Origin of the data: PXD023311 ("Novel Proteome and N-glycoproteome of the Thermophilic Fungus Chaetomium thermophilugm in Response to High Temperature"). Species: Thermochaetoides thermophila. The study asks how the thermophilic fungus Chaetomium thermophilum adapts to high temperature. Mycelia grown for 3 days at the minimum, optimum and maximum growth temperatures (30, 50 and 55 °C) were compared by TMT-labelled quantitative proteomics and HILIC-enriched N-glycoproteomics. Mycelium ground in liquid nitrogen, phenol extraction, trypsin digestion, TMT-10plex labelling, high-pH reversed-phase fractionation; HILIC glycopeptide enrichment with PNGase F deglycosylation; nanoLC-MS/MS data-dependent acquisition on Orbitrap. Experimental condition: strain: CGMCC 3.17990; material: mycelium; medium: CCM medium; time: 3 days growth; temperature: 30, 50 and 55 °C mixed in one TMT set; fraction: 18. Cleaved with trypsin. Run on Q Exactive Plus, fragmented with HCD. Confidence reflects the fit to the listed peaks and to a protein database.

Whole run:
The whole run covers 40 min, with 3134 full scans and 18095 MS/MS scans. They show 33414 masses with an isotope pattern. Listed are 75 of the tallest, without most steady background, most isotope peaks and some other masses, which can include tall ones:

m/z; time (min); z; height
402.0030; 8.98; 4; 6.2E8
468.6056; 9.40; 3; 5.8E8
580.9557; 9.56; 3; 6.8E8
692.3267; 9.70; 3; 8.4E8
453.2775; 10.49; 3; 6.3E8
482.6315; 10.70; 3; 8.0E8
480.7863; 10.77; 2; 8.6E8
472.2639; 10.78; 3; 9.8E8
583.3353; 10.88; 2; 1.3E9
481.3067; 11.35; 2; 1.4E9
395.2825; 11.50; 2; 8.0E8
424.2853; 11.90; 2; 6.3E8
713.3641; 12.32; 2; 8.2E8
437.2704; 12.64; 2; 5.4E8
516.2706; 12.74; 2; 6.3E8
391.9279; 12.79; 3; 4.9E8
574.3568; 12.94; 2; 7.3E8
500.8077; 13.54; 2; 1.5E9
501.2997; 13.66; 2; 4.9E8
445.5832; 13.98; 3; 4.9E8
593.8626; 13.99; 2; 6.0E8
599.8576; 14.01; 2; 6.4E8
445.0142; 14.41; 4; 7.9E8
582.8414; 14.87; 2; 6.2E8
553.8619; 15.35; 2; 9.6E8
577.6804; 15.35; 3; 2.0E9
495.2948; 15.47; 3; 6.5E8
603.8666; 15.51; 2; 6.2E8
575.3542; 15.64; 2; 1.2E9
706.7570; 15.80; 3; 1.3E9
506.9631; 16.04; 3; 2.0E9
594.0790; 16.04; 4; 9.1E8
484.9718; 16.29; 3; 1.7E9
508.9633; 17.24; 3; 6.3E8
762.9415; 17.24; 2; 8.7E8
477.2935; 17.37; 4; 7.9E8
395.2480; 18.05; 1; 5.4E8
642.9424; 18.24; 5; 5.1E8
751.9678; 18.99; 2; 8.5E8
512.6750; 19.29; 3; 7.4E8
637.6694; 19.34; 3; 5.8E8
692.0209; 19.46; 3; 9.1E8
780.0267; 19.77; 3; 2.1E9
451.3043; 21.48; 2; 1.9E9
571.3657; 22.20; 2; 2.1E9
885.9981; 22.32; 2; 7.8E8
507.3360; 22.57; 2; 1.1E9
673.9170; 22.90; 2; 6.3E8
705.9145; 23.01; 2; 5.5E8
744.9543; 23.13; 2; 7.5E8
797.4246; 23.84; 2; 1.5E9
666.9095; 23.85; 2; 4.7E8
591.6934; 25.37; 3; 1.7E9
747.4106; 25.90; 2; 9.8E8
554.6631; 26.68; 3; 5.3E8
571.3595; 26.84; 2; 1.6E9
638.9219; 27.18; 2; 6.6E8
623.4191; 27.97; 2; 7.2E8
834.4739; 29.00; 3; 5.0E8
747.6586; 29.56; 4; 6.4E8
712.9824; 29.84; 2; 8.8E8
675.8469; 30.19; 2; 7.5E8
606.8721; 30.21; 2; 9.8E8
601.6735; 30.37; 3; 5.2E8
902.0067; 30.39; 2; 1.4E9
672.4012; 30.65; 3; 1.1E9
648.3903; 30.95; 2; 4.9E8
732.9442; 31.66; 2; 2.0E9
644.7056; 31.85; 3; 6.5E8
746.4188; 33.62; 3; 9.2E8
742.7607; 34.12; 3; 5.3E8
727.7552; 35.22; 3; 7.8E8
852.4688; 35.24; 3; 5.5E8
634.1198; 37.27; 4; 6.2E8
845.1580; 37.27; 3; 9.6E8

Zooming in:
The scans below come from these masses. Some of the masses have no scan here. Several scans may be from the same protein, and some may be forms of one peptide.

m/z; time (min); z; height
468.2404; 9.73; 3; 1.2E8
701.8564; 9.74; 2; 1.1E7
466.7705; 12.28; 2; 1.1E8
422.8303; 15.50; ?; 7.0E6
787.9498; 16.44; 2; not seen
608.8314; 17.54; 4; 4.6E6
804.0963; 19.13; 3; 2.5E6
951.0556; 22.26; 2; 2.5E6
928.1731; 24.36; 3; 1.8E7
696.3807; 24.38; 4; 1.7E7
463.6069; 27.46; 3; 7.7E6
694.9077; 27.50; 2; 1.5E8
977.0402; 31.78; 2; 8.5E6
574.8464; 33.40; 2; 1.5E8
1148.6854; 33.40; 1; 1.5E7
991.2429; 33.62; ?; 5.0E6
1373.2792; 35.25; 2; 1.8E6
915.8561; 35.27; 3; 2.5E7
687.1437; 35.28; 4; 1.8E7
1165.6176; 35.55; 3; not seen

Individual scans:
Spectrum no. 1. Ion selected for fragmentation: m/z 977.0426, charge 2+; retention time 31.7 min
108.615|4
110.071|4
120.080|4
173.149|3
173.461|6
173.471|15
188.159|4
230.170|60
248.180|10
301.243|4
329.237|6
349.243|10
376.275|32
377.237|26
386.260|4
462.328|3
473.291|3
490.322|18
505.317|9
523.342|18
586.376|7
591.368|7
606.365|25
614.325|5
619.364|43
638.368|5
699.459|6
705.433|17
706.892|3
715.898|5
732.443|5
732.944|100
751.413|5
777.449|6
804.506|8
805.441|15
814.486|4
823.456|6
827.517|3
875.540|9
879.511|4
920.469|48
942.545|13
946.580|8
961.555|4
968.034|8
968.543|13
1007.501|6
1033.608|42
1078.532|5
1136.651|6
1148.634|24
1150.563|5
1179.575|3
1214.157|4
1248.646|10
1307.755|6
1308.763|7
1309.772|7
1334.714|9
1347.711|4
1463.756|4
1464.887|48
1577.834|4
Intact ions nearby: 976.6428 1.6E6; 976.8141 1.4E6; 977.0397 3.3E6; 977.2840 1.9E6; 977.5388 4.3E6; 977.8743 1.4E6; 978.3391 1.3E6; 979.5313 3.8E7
Suggested sequence: [+229.1629]-FLEWN[+0.9840]SAAVVTEK[+229.1629], almost certain, 99%
Fragment matches: 120.080 -> imm. F; 230.170 -> intact tag; 349.243 -> a(1); 376.275 -> y(1); 377.237 -> b(1); 462.328 -> a(2); 490.322 -> b(2); 505.317 -> y(2); 591.368 -> a(3); 606.365 -> y(3); 619.364 -> b(3); 705.433 -> y(4); 777.449 -> a(4); 804.506 -> y(5); 805.441 -> b(4); 875.540 -> y(6); 920.469 -> b(5); 946.580 -> y(7); 968.034 -> prec-18(2+); 968.543 -> prec-18(2+)+i; 1007.501 -> b(6); 1033.608 -> y(8); 1078.532 -> b(7); 1148.634 -> y(9); 1248.646 -> b(9); 1334.714 -> y(10); 1347.711 -> b(10); 1463.756 -> y(11)

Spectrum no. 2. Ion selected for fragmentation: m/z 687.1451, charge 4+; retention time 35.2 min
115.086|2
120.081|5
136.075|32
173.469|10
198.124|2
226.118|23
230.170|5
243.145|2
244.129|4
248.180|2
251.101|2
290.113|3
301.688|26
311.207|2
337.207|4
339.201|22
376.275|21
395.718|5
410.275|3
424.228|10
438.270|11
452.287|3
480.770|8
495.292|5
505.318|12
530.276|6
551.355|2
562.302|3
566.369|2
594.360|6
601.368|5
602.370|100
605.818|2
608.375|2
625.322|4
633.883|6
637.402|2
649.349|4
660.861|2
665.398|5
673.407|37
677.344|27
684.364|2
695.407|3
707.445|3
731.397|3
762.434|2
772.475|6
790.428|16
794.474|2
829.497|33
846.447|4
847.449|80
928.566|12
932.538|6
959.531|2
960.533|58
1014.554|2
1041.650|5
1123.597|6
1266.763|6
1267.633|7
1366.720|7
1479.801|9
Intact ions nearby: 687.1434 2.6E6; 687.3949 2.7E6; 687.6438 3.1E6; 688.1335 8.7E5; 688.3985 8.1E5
Suggested sequence: [+229.1629]-NEGFLGLYSGVLPQLVGVAPEK[+229.1629], almost certain, 99%
Fragment matches: 120.081 -> imm. F; 136.075 -> imm. Y; 198.124 -> internal PQ-28; 226.118 -> internal PQ; 230.170 -> intact tag; 244.129 -> internal SGV; 251.101 -> internal YS; 301.688 -> y(3)(2+); 337.207 -> y(4)(2+); 339.201 -> internal LPQ; 376.275 -> y(1); 438.270 -> internal VLPQ; 452.287 -> internal LPQL; 495.292 -> internal PQLVG; 505.318 -> y(2); 530.276 -> b(3); 594.360 -> internal PQLVGV; 602.370 -> y(3); 633.883 -> y(10)(2+); 649.349 -> a(4); 673.407 -> y(4); 677.344 -> b(4); 762.434 -> a(5); 772.475 -> y(5); 790.428 -> b(5); 829.497 -> y(6); 847.449 -> b(6); 928.566 -> y(7); 932.538 -> a(7); 960.533 -> b(7); 1041.650 -> y(8); 1123.597 -> b(8); 1266.763 -> y(10); 1366.720 -> b(11); 1479.801 -> b(12)

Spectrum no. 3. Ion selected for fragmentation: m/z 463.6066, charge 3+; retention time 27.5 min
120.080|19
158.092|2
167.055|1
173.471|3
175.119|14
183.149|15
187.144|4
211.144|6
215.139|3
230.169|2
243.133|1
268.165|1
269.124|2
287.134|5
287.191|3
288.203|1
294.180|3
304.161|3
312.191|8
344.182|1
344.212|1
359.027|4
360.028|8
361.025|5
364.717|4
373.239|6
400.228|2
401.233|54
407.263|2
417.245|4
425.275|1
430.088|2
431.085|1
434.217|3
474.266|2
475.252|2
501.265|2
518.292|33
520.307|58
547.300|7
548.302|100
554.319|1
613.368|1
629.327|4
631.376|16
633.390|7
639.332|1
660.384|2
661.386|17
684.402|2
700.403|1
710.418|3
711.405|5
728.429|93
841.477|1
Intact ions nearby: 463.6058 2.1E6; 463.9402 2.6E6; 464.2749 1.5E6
Suggested sequence: [+229.1629]-GNFLPITIER, almost certain, 99%
Fragment matches: 120.080 -> imm. F; 158.092 -> y(1)-17; 175.119 -> y(1); 183.149 -> internal LP-28; 187.144 -> internal IT-28; 211.144 -> internal LP; 215.139 -> internal IT; 230.169 -> intact tag; 243.133 -> internal IE; 287.134 -> y(2)-17; 287.191 -> b(1); 294.180 -> internal PIT-18; 304.161 -> y(2); 312.191 -> internal PIT; 344.182 -> internal TIE; 364.717 -> y(6)(2+); 373.239 -> a(2); 401.233 -> b(2); 417.245 -> y(3); 425.275 -> internal LPIT; 501.265 -> y(4)-17; 518.292 -> y(4); 520.307 -> a(3); 548.302 -> b(3); 554.319 -> internal PITIE; 613.368 -> y(5)-18; 631.376 -> y(5); 633.390 -> a(4); 661.386 -> b(4); 710.418 -> y(6)-18; 711.405 -> y(6)-17; 728.429 -> y(6)

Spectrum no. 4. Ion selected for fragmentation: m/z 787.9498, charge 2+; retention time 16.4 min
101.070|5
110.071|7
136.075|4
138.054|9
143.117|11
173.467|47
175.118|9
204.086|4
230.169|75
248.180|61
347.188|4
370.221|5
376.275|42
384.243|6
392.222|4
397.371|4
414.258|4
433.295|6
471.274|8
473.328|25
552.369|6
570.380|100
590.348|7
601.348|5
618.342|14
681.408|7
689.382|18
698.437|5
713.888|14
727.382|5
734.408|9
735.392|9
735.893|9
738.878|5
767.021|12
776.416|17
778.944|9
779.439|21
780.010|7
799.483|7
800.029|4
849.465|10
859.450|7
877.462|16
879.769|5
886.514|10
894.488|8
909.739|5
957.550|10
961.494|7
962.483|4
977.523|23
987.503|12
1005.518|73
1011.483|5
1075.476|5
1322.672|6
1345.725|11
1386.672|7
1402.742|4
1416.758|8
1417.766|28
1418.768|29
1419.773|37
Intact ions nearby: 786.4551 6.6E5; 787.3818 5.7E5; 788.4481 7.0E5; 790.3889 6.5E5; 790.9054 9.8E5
Suggested sequence: [+229.1629]-PGSFASTQPPK[+229.1629], almost certain, 99%
Fragment matches: 101.070 -> imm. Q; 230.169 -> intact tag; 376.275 -> y(1); 384.243 -> b(2); 471.274 -> b(3); 473.328 -> y(2); 552.369 -> y(3)-18; 570.380 -> y(3); 590.348 -> a(4); 618.342 -> b(4); 681.408 -> y(4)-17; 689.382 -> b(5); 698.437 -> y(4); 776.416 -> b(6); 778.944 -> prec-18(2+); 779.439 -> prec-17(2+); 799.483 -> y(5); 849.465 -> a(7); 859.450 -> b(7)-18; 877.462 -> b(7); 886.514 -> y(6); 957.550 -> y(7); 977.523 -> a(8); 987.503 -> b(8)-18; 1005.518 -> b(8)

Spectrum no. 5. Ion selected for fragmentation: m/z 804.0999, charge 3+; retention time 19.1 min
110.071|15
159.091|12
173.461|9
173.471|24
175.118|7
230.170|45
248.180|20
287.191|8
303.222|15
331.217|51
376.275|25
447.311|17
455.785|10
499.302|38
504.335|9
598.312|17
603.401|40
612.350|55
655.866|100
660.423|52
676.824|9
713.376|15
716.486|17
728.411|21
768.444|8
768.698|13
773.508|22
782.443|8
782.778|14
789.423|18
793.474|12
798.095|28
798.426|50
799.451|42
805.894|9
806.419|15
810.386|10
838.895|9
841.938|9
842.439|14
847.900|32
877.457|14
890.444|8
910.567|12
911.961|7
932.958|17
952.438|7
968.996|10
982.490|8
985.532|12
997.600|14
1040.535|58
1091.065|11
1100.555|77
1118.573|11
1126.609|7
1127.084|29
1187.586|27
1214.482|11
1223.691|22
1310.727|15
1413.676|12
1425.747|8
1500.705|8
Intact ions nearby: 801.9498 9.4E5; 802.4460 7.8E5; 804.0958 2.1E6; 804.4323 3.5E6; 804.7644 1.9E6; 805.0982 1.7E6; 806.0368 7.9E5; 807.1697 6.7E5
Suggested sequence: [+229.1629]-TPTQAAWDSPESH[+57.0215]IGVAK[+229.1629], more likely than not, 75%
Fragment matches: 110.071 -> imm. H; 159.091 -> imm. W; 230.170 -> intact tag; 303.222 -> a(1); 331.217 -> b(1); 376.275 -> y(1); 447.311 -> y(2); 455.785 -> y(6)(2+); 499.302 -> y(7)(2+); 603.401 -> y(4); 612.350 -> y(9)(2+); 655.866 -> y(10)(2+); 713.376 -> y(11)(2+); 716.486 -> y(5); 728.411 -> b(5); 798.095 -> prec-18(3+); 798.426 -> prec-17(3+); 799.451 -> b(6); 806.419 -> y(12)(2+); 838.895 -> b(13)-18(2+); 841.938 -> y(13)(2+); 842.439 -> y(13)(2+)+i; 847.900 -> b(13)(2+); 877.457 -> y(14)(2+); 910.567 -> y(6); 932.958 -> b(15)(2+); 982.490 -> b(16)(2+); 985.532 -> b(7); 997.600 -> y(7); 1040.535 -> y(17)(2+); 1100.555 -> b(8); 1187.586 -> b(9); 1223.691 -> y(9); 1310.727 -> y(10); 1413.676 -> b(11); 1425.747 -> y(11); 1500.705 -> b(12)

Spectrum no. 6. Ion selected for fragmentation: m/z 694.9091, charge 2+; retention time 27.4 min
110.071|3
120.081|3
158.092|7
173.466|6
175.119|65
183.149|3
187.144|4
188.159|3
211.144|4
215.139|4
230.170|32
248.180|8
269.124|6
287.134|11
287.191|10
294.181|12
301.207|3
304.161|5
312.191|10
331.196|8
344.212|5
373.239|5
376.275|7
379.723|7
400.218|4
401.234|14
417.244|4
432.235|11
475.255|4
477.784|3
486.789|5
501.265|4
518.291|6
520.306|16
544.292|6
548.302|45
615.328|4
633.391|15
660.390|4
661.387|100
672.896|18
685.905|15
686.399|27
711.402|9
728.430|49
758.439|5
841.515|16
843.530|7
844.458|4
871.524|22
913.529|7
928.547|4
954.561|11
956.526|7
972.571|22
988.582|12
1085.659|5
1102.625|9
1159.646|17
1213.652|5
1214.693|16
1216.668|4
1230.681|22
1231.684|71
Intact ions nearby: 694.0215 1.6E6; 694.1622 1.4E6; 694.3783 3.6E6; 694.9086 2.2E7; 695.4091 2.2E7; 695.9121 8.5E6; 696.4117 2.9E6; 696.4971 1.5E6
The same neutral mass as scan 3, at another charge and at about the same time. Recurring here: that scan's b(2), b(3), b(4), y(1), y(2), y(3), y(4) and y(6).
Suggested sequence: [+229.1629]-GNFLPITIER, almost certain, 99%
Fragment matches: 120.081 -> imm. F; 158.092 -> y(1)-17; 175.119 -> y(1); 183.149 -> internal LP-28; 187.144 -> internal IT-28; 211.144 -> internal LP; 215.139 -> internal IT; 230.170 -> intact tag; 287.134 -> y(2)-17; 287.191 -> b(1); 294.181 -> internal PIT-18; 304.161 -> y(2); 312.191 -> internal PIT; 373.239 -> a(2); 400.218 -> y(3)-17; 401.234 -> b(2); 417.244 -> y(3); 501.265 -> y(4)-17; 518.291 -> y(4); 520.306 -> a(3); 548.302 -> b(3); 633.391 -> a(4); 661.387 -> b(4); 685.905 -> prec-18(2+); 686.399 -> prec-17(2+); 711.402 -> y(6)-17; 728.430 -> y(6); 758.439 -> b(5); 841.515 -> y(7); 843.530 -> a(6); 871.524 -> b(6); 954.561 -> b(7)-18; 972.571 -> b(7); 988.582 -> y(8); 1085.659 -> b(8); 1102.625 -> y(9); 1214.693 -> b(9)
Likely interfering peptide: [+229.1629]-AQDAILDAWR/2 at m/z 694.38, with 432.235 -> y(3); 544.292 -> b(3); 615.328 -> b(4); 956.526 -> b(7)

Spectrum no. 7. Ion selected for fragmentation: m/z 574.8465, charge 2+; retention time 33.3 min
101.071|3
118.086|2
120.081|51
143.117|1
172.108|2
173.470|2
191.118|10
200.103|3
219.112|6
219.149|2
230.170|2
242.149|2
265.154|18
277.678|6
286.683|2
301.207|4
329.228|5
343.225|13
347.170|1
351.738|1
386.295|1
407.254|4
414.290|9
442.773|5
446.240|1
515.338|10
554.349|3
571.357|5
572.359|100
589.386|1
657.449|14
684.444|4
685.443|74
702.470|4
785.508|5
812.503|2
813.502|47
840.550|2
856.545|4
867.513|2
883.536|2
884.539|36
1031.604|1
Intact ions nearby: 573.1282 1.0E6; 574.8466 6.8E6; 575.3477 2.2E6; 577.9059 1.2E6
Suggested sequence: [+229.1629]-AITGIQAFV, almost certain, 99%
Fragment matches: 101.071 -> imm. Q; 118.086 -> y(1); 120.081 -> imm. F; 172.108 -> internal QA-28; 191.118 -> internal AF-28; 200.103 -> internal QA; 219.112 -> internal AF; 230.170 -> intact tag; 242.149 -> internal IQ; 265.154 -> y(2); 301.207 -> b(1); 347.170 -> internal QAF; 386.295 -> a(2); 414.290 -> b(2); 446.240 -> y(4)-18; 515.338 -> b(3); 554.349 -> b(4)-18; 572.359 -> b(4); 657.449 -> a(5); 685.443 -> b(5); 785.508 -> a(6); 813.502 -> b(6); 856.545 -> a(7); 867.513 -> b(7)-17; 884.539 -> b(7); 1031.604 -> b(8)

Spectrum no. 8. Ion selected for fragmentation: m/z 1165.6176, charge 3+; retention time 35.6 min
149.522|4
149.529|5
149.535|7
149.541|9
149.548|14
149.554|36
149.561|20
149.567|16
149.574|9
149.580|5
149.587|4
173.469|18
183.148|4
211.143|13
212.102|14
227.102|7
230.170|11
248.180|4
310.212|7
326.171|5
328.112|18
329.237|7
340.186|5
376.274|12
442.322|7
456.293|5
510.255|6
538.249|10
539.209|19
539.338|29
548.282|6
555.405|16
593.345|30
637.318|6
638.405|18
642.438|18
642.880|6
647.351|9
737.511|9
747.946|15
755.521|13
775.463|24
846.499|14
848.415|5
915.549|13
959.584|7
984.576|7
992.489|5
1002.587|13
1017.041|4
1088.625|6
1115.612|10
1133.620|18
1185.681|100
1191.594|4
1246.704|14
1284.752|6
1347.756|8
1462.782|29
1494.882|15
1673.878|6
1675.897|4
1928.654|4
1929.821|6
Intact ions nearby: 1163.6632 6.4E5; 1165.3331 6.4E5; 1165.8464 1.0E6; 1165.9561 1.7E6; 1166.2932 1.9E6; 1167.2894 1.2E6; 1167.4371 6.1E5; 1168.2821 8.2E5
Suggested sequence: [+229.1629]-VLLSIC[+57.0215]SMLTDPNPDDPLVPEIAHVYK[+229.1629], highly likely, 90%
Fragment matches: 183.148 -> internal PL-28; 211.143 -> internal PL; 212.102 -> internal PN; 227.102 -> internal PE; 230.170 -> intact tag; 310.212 -> internal PLV; 326.171 -> internal DPL; 328.112 -> internal PDD; 329.237 -> b(1); 340.186 -> internal PEI; 376.274 -> y(1); 442.322 -> b(2); 538.249 -> internal PDDPL; 539.209 -> internal PNPDD; 539.338 -> y(2); 548.282 -> internal PEIAH; 555.405 -> b(3); 593.345 -> y(8)(2+); 637.318 -> internal PDDPLV; 638.405 -> y(3); 642.438 -> b(4); 642.880 -> y(9)(2+); 647.351 -> internal PEIAHV; 737.511 -> b(5)-18; 747.946 -> y(11)(2+); 755.521 -> b(5); 775.463 -> y(4); 846.499 -> y(5); 915.549 -> b(6); 959.584 -> y(6); 984.576 -> b(7)-18; 1002.587 -> b(7); 1017.041 -> y(16)(2+); 1088.625 -> y(7); 1115.612 -> b(8)-18; 1133.620 -> b(8); 1185.681 -> y(8); 1246.704 -> b(9); 1284.752 -> y(9); 1347.756 -> b(10); 1462.782 -> b(11); 1494.882 -> y(11); 1673.878 -> b(13)

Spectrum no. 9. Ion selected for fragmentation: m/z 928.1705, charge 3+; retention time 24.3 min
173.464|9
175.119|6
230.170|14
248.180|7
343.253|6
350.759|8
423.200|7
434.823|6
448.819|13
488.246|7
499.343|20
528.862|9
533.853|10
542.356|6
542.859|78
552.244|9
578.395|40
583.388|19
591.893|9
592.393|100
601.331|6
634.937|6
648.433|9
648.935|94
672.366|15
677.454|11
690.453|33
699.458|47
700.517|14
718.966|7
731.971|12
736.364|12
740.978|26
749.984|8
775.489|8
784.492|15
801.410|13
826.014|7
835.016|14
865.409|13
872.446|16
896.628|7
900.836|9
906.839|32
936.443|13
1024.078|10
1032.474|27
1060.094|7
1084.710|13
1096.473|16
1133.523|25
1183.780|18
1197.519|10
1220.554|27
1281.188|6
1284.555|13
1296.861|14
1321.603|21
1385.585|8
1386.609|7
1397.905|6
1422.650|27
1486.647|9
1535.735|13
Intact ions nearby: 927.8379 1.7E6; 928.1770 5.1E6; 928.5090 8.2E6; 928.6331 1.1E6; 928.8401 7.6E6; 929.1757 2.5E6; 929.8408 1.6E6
Suggested sequence: [+229.1629]-LK[+229.1629]PVTSVLTTSTC[+57.0215]AEAIETM[+15.9949]R, almost certain, 99%
Fragment matches: 175.119 -> y(1); 230.170 -> intact tag; 343.253 -> b(1); 350.759 -> b(2)(2+); 423.200 -> y(3); 448.819 -> b(4)(2+); 488.246 -> y(4)-64; 499.343 -> b(5)(2+); 533.853 -> b(6)-18(2+); 542.859 -> b(6)(2+); 552.244 -> y(4); 583.388 -> b(7)-18(2+); 592.393 -> b(7)(2+); 601.331 -> y(5)-64; 648.935 -> b(8)(2+); 672.366 -> y(6)-64; 690.453 -> b(9)-18(2+); 699.458 -> b(9)(2+); 700.517 -> b(2); 736.364 -> y(6); 740.978 -> b(10)-18(2+); 749.984 -> b(10)(2+); 784.492 -> b(11)-18(2+); 801.410 -> y(7)-64; 835.016 -> b(12)-18(2+); 865.409 -> y(7); 872.446 -> y(8)-64; 896.628 -> b(4); 906.839 -> prec-64(3+); 936.443 -> y(8); 1024.078 -> b(15)(2+); 1032.474 -> y(9)-64; 1084.710 -> b(6); 1096.473 -> y(9); 1133.523 -> y(10)-64; 1183.780 -> b(7); 1197.519 -> y(10); 1220.554 -> y(11)-64; 1284.555 -> y(11); 1296.861 -> b(8); 1321.603 -> y(12)-64; 1397.905 -> b(9); 1422.650 -> y(13)-64; 1486.647 -> y(13); 1535.735 -> y(14)-64

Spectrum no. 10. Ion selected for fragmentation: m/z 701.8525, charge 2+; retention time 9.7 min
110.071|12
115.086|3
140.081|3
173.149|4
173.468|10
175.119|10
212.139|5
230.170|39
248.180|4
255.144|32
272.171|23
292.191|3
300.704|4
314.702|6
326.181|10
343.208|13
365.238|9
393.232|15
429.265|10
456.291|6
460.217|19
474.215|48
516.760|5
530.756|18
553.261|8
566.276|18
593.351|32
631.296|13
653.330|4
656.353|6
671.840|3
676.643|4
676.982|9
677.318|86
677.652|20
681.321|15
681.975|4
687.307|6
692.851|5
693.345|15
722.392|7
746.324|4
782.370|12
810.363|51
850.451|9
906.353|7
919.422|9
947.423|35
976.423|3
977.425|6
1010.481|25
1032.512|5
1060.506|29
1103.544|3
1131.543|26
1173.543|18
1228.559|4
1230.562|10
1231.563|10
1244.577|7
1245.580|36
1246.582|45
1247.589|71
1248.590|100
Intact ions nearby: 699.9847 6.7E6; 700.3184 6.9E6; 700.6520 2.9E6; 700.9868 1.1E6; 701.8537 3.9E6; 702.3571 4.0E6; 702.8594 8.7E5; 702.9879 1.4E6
Suggested sequence: [+229.1629]-YC[+57.0215]QEHLAPR, highly likely, 90%
Fragment matches: 110.071 -> imm. H; 175.119 -> y(1); 230.170 -> intact tag; 255.144 -> y(2)-17; 272.171 -> y(2); 326.181 -> y(3)-17; 343.208 -> y(3); 365.238 -> a(1); 393.232 -> b(1); 456.291 -> y(4); 474.215 -> b(5)(2+); 530.756 -> b(6)(2+); 553.261 -> b(2); 566.276 -> b(7)(2+); 593.351 -> y(5); 653.330 -> a(3); 681.321 -> b(3); 692.851 -> prec-18(2+); 693.345 -> prec-17(2+); 722.392 -> y(6); 782.370 -> a(4); 810.363 -> b(4); 850.451 -> y(7); 919.422 -> a(5); 947.423 -> b(5); 1010.481 -> y(8); 1032.512 -> a(6); 1060.506 -> b(6); 1103.544 -> a(7); 1131.543 -> b(7)

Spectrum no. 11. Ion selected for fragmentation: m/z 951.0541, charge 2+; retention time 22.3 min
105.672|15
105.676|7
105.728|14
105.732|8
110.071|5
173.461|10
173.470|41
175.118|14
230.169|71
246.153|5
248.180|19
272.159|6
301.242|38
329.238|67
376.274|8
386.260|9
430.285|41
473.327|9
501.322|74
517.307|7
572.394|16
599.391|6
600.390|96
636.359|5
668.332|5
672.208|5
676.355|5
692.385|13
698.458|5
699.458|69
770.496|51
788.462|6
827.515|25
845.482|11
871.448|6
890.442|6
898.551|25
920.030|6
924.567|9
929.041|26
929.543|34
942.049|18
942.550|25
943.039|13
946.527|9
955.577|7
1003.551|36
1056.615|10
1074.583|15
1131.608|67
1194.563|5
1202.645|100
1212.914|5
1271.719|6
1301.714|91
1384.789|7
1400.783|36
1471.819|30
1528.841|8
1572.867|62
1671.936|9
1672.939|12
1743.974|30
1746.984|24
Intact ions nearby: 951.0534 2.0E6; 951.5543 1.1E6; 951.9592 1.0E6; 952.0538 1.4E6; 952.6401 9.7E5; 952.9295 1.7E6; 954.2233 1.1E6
Suggested sequence: [+229.1629]-VTAVVAGAGTGGTITGIAR, almost certain, 99%
Fragment matches: 175.118 -> y(1); 230.169 -> intact tag; 246.153 -> y(2); 272.159 -> internal TAV; 301.242 -> a(1); 329.238 -> b(1); 430.285 -> b(2); 473.327 -> a(3); 501.322 -> b(3); 517.307 -> y(5); 572.394 -> a(4); 600.390 -> b(4); 692.385 -> y(16)-17(2+); 699.458 -> b(5); 770.496 -> b(6); 788.462 -> y(8); 827.515 -> b(7); 845.482 -> y(9); 898.551 -> b(8); 942.049 -> prec-18(2+); 942.550 -> prec-18(2+)+i; 946.527 -> y(10); 955.577 -> b(9); 1003.551 -> y(11); 1056.615 -> b(10); 1074.583 -> y(12); 1131.608 -> y(13); 1202.645 -> y(14); 1271.719 -> b(13); 1301.714 -> y(15); 1384.789 -> b(14); 1400.783 -> y(16); 1471.819 -> y(17); 1572.867 -> y(18)

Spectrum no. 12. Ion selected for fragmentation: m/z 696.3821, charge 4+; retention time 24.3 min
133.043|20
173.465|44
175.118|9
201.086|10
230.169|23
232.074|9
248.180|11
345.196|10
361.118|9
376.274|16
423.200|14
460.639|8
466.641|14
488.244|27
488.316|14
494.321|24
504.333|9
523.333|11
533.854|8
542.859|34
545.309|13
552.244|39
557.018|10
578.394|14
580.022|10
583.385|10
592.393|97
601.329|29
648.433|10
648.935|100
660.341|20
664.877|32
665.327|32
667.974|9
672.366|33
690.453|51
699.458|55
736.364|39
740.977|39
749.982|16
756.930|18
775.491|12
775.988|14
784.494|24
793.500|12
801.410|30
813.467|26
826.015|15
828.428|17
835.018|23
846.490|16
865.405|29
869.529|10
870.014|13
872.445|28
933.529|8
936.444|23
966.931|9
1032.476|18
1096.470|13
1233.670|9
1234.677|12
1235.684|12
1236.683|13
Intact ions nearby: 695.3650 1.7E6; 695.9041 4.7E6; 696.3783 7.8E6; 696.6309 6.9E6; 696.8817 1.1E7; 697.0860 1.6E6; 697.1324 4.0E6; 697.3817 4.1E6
The same neutral mass as scan 9, in a different charge state and at about the same time. The peaks in common include that scan's b(10)(2+), y(1), y(3), y(4), y(6), y(7), y(8) and y(9).
Suggested sequence: [+229.1629]-LK[+229.1629]PVTSVLTTSTC[+57.0215]AEAIETM[+15.9949]R, almost certain, 99%
Fragment matches: 133.043 -> imm. C(cam); 175.118 -> y(1); 201.086 -> internal AE; 230.169 -> intact tag; 232.074 -> internal C[+57.0215]A; 361.118 -> internal C[+57.0215]AE; 423.200 -> y(3); 488.244 -> y(4)-64; 533.854 -> b(6)-18(2+); 542.859 -> b(6)(2+); 552.244 -> y(4); 583.385 -> b(7)-18(2+); 592.393 -> b(7)(2+); 601.329 -> y(5)-64; 648.935 -> b(8)(2+); 665.327 -> y(5); 672.366 -> y(6)-64; 690.453 -> b(9)-18(2+); 699.458 -> b(9)(2+); 736.364 -> y(6); 740.977 -> b(10)-18(2+); 749.982 -> b(10)(2+); 784.494 -> b(11)-18(2+); 793.500 -> b(11)(2+); 801.410 -> y(7)-64; 835.018 -> b(12)-18(2+); 865.405 -> y(7); 872.445 -> y(8)-64; 936.444 -> y(8); 1032.476 -> y(9)-64; 1096.470 -> y(9)

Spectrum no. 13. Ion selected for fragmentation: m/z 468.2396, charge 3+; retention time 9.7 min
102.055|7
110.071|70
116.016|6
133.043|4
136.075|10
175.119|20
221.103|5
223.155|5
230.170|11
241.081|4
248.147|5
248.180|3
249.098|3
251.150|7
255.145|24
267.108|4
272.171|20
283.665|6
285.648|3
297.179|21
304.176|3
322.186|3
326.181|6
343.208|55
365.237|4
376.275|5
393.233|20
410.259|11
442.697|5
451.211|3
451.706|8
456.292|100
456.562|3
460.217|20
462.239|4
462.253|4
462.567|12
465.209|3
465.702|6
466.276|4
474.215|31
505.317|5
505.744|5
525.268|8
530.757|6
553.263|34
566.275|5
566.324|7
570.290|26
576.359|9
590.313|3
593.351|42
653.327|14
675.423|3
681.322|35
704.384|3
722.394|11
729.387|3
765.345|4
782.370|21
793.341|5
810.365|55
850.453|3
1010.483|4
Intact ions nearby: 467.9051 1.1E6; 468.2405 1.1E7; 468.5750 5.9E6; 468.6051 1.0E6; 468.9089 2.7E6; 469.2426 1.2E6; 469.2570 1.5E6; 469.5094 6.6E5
Same neutral mass as scan 10, at another charge and at about the same time. Shared peaks include that scan's y(1), y(2), y(3), y(4), y(5), y(6), y(7) and y(8).
Suggested sequence: [+229.1629]-YC[+57.0215]QEHLAPR, almost certain, 99%
Fragment matches: 102.055 -> imm. E; 110.071 -> imm. H; 133.043 -> imm. C(cam); 136.075 -> imm. Y; 175.119 -> y(1); 223.155 -> internal HL-28; 230.170 -> intact tag; 249.098 -> internal EH-18; 251.150 -> internal HL; 255.145 -> y(2)-17; 267.108 -> internal EH; 272.171 -> y(2); 297.179 -> y(5)(2+); 322.186 -> internal HLA; 326.181 -> y(3)-17; 343.208 -> y(3); 365.237 -> a(1); 393.233 -> b(1); 456.292 -> y(4); 462.239 -> prec-18(3+); 462.567 -> prec-17(3+); 465.209 -> b(5)-18(2+); 465.702 -> b(5)-17(2+); 474.215 -> b(5)(2+); 505.744 -> y(8)(2+); 525.268 -> a(2); 530.757 -> b(6)(2+); 553.263 -> b(2); 566.275 -> b(7)(2+); 593.351 -> y(5); 653.327 -> a(3); 681.322 -> b(3); 704.384 -> y(6)-18; 722.394 -> y(6); 782.370 -> a(4); 793.341 -> b(4)-17; 810.365 -> b(4); 850.453 -> y(7); 1010.483 -> y(8)
Likely interfering peptide: [+229.1629]-HQAYVAEK[+229.1629]/3 at m/z 468.60, with 376.275 -> y(1); 505.317 -> y(2); 566.324 -> b(3); 576.359 -> y(3); 675.423 -> y(4); 729.387 -> b(4)

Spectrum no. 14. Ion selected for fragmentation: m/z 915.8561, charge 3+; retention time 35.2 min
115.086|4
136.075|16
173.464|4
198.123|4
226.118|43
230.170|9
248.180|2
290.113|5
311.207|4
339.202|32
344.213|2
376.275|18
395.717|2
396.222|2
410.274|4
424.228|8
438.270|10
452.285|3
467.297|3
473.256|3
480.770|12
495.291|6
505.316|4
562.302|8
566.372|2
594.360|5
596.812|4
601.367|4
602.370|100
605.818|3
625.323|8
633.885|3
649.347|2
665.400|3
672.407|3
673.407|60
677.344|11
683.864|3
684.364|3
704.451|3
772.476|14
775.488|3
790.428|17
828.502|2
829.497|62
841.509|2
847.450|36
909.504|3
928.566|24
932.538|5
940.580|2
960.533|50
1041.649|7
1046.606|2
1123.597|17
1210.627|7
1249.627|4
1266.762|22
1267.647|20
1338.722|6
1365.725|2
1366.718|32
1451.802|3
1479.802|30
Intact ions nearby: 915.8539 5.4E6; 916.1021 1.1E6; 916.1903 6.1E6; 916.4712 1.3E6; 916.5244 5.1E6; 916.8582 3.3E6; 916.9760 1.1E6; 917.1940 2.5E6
Same neutral mass as scan 2, in a different charge state and at about the same time. The peaks in common include scan 2's y(3), y(4), y(5), y(6), y(7), y(8), y(10) and y(10)(2+).
Suggested sequence: [+229.1629]-NEGFLGLYSGVLPQLVGVAPEK[+229.1629], almost certain, 99%
Fragment matches: 136.075 -> imm. Y; 198.123 -> internal PQ-28; 226.118 -> internal PQ; 230.170 -> intact tag; 339.202 -> internal LPQ; 344.213 -> b(1); 376.275 -> y(1); 438.270 -> internal VLPQ; 452.285 -> internal LPQL; 473.256 -> b(2); 495.291 -> internal PQLVG; 505.316 -> y(2); 594.360 -> internal PQLVGV; 602.370 -> y(3); 633.885 -> y(10)(2+); 649.347 -> a(4); 673.407 -> y(4); 677.344 -> b(4); 772.476 -> y(5); 790.428 -> b(5); 829.497 -> y(6); 847.450 -> b(6); 928.566 -> y(7); 932.538 -> a(7); 960.533 -> b(7); 1041.649 -> y(8); 1123.597 -> b(8); 1210.627 -> b(9); 1266.762 -> y(10); 1267.647 -> b(10); 1338.722 -> a(11); 1366.718 -> b(11); 1451.802 -> a(12); 1479.802 -> b(12)

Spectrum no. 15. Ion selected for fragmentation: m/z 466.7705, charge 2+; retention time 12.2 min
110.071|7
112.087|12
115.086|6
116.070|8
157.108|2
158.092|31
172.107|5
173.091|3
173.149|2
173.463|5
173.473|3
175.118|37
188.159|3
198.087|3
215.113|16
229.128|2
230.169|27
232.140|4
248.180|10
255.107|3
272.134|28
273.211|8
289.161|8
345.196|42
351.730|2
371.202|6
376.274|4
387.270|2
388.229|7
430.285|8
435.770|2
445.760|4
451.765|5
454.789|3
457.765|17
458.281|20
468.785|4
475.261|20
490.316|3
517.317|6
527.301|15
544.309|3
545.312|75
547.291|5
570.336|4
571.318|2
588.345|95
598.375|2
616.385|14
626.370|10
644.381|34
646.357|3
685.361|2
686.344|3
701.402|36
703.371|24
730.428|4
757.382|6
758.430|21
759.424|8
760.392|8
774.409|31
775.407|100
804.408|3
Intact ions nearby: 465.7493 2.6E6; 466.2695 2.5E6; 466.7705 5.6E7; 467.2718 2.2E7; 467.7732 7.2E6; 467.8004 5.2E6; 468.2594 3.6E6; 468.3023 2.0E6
Suggested sequence: [+229.1629]-DLSVGGR, almost certain, 99%
Fragment matches: 112.087 -> imm. R-17; 157.108 -> y(1)-18; 158.092 -> y(1)-17; 175.118 -> y(1); 215.113 -> y(2)-17; 229.128 -> y(5)-18(2+); 230.169 -> intact tag; 232.140 -> y(2); 272.134 -> y(3)-17; 289.161 -> y(3); 345.196 -> b(1); 371.202 -> y(4)-17; 388.229 -> y(4); 430.285 -> a(2); 457.765 -> prec-18(2+); 458.281 -> b(2); 475.261 -> y(5); 517.317 -> a(3); 527.301 -> b(3)-18; 545.312 -> b(3); 570.336 -> y(6)-18; 571.318 -> y(6)-17; 588.345 -> y(6); 616.385 -> a(4); 626.370 -> b(4)-18; 644.381 -> b(4); 701.402 -> b(5); 730.428 -> a(6); 758.430 -> b(6)

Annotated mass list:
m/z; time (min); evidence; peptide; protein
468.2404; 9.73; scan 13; [+229.1629]-YC[+57.0215]QEHLAPR; glutaryl-CoA dehydrogenase (ETF) (G0S2B8)
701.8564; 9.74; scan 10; [+229.1629]-YC[+57.0215]QEHLAPR; glutaryl-CoA dehydrogenase (ETF) (G0S2B8)
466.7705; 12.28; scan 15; [+229.1629]-DLSVGGR; Aminopeptidase-like protein (G0SG74)
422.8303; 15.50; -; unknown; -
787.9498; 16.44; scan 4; [+229.1629]-PGSFASTQPPK[+229.1629]; Aminopeptidase-like protein (G0SG74)
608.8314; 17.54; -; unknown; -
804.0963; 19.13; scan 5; [+229.1629]-TPTQAAWDSPESH[+57.0215]IGVAK[+229.1629] (uncertain); Cystathionine beta-synthase (G0S402), if the peptide is right
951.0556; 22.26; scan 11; [+229.1629]-VTAVVAGAGTGGTITGIAR; Cystathionine beta-synthase (G0S402)
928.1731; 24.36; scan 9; [+229.1629]-LK[+229.1629]PVTSVLTTSTC[+57.0215]AEAIETM[+15.9949]R; Cystathionine beta-synthase (G0S402)
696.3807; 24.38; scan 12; [+229.1629]-LK[+229.1629]PVTSVLTTSTC[+57.0215]AEAIETM[+15.9949]R; Cystathionine beta-synthase (G0S402)
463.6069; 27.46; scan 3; [+229.1629]-GNFLPITIER; Aminopeptidase-like protein (G0SG74)
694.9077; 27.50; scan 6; [+229.1629]-GNFLPITIER; Aminopeptidase-like protein (G0SG74)
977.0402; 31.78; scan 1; [+229.1629]-FLEWN[+0.9840]SAAVVTEK[+229.1629]; Cystathionine beta-synthase (G0S402)
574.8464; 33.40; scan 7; [+229.1629]-AITGIQAFV; glutaryl-CoA dehydrogenase (ETF) (G0S2B8)
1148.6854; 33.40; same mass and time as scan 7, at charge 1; [+229.1629]-AITGIQAFV; glutaryl-CoA dehydrogenase (ETF) (G0S2B8)
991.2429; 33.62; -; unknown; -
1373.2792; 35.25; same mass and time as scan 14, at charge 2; [+229.1629]-NEGFLGLYSGVLPQLVGVAPEK[+229.1629]; Mitochondrial aspartate-glutamate transporter AGC1 (G0SDU1)
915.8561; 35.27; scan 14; [+229.1629]-NEGFLGLYSGVLPQLVGVAPEK[+229.1629]; Mitochondrial aspartate-glutamate transporter AGC1 (G0SDU1)
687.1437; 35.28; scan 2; [+229.1629]-NEGFLGLYSGVLPQLVGVAPEK[+229.1629]; Mitochondrial aspartate-glutamate transporter AGC1 (G0SDU1)
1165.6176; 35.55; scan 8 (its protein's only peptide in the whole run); [+229.1629]-VLLSIC[+57.0215]SMLTDPNPDDPLVPEIAHVYK[+229.1629]; Ubiquitin-conjugating enzyme E2-16 kDa (G0S2B7) (rests on one peptide)

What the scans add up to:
- Scans 1, 9, 11 and 12: 3 peptides of Cystathionine beta-synthase (CTHT_0022050, G0S402, Chaetomium thermophilum). These scans cover residues 193-211, 376-396 and 492-504 of its 532 residues. Scan 5 may belong here too.
- Scans 3, 4, 6 and 15: 3 peptides of Aminopeptidase-like protein (CTHT_0065300, G0SG74, Chaetomium thermophilum). These scans cover residues 173-179, 250-260 and 351-360 of its 519 residues.
- Scans 7, 10 and 13: 2 peptides of glutaryl-CoA dehydrogenase (ETF) (CTHT_0016680, G0S2B8, Chaetomium thermophilum). These scans cover residues 61-69 and 420-428 of its 428 residues.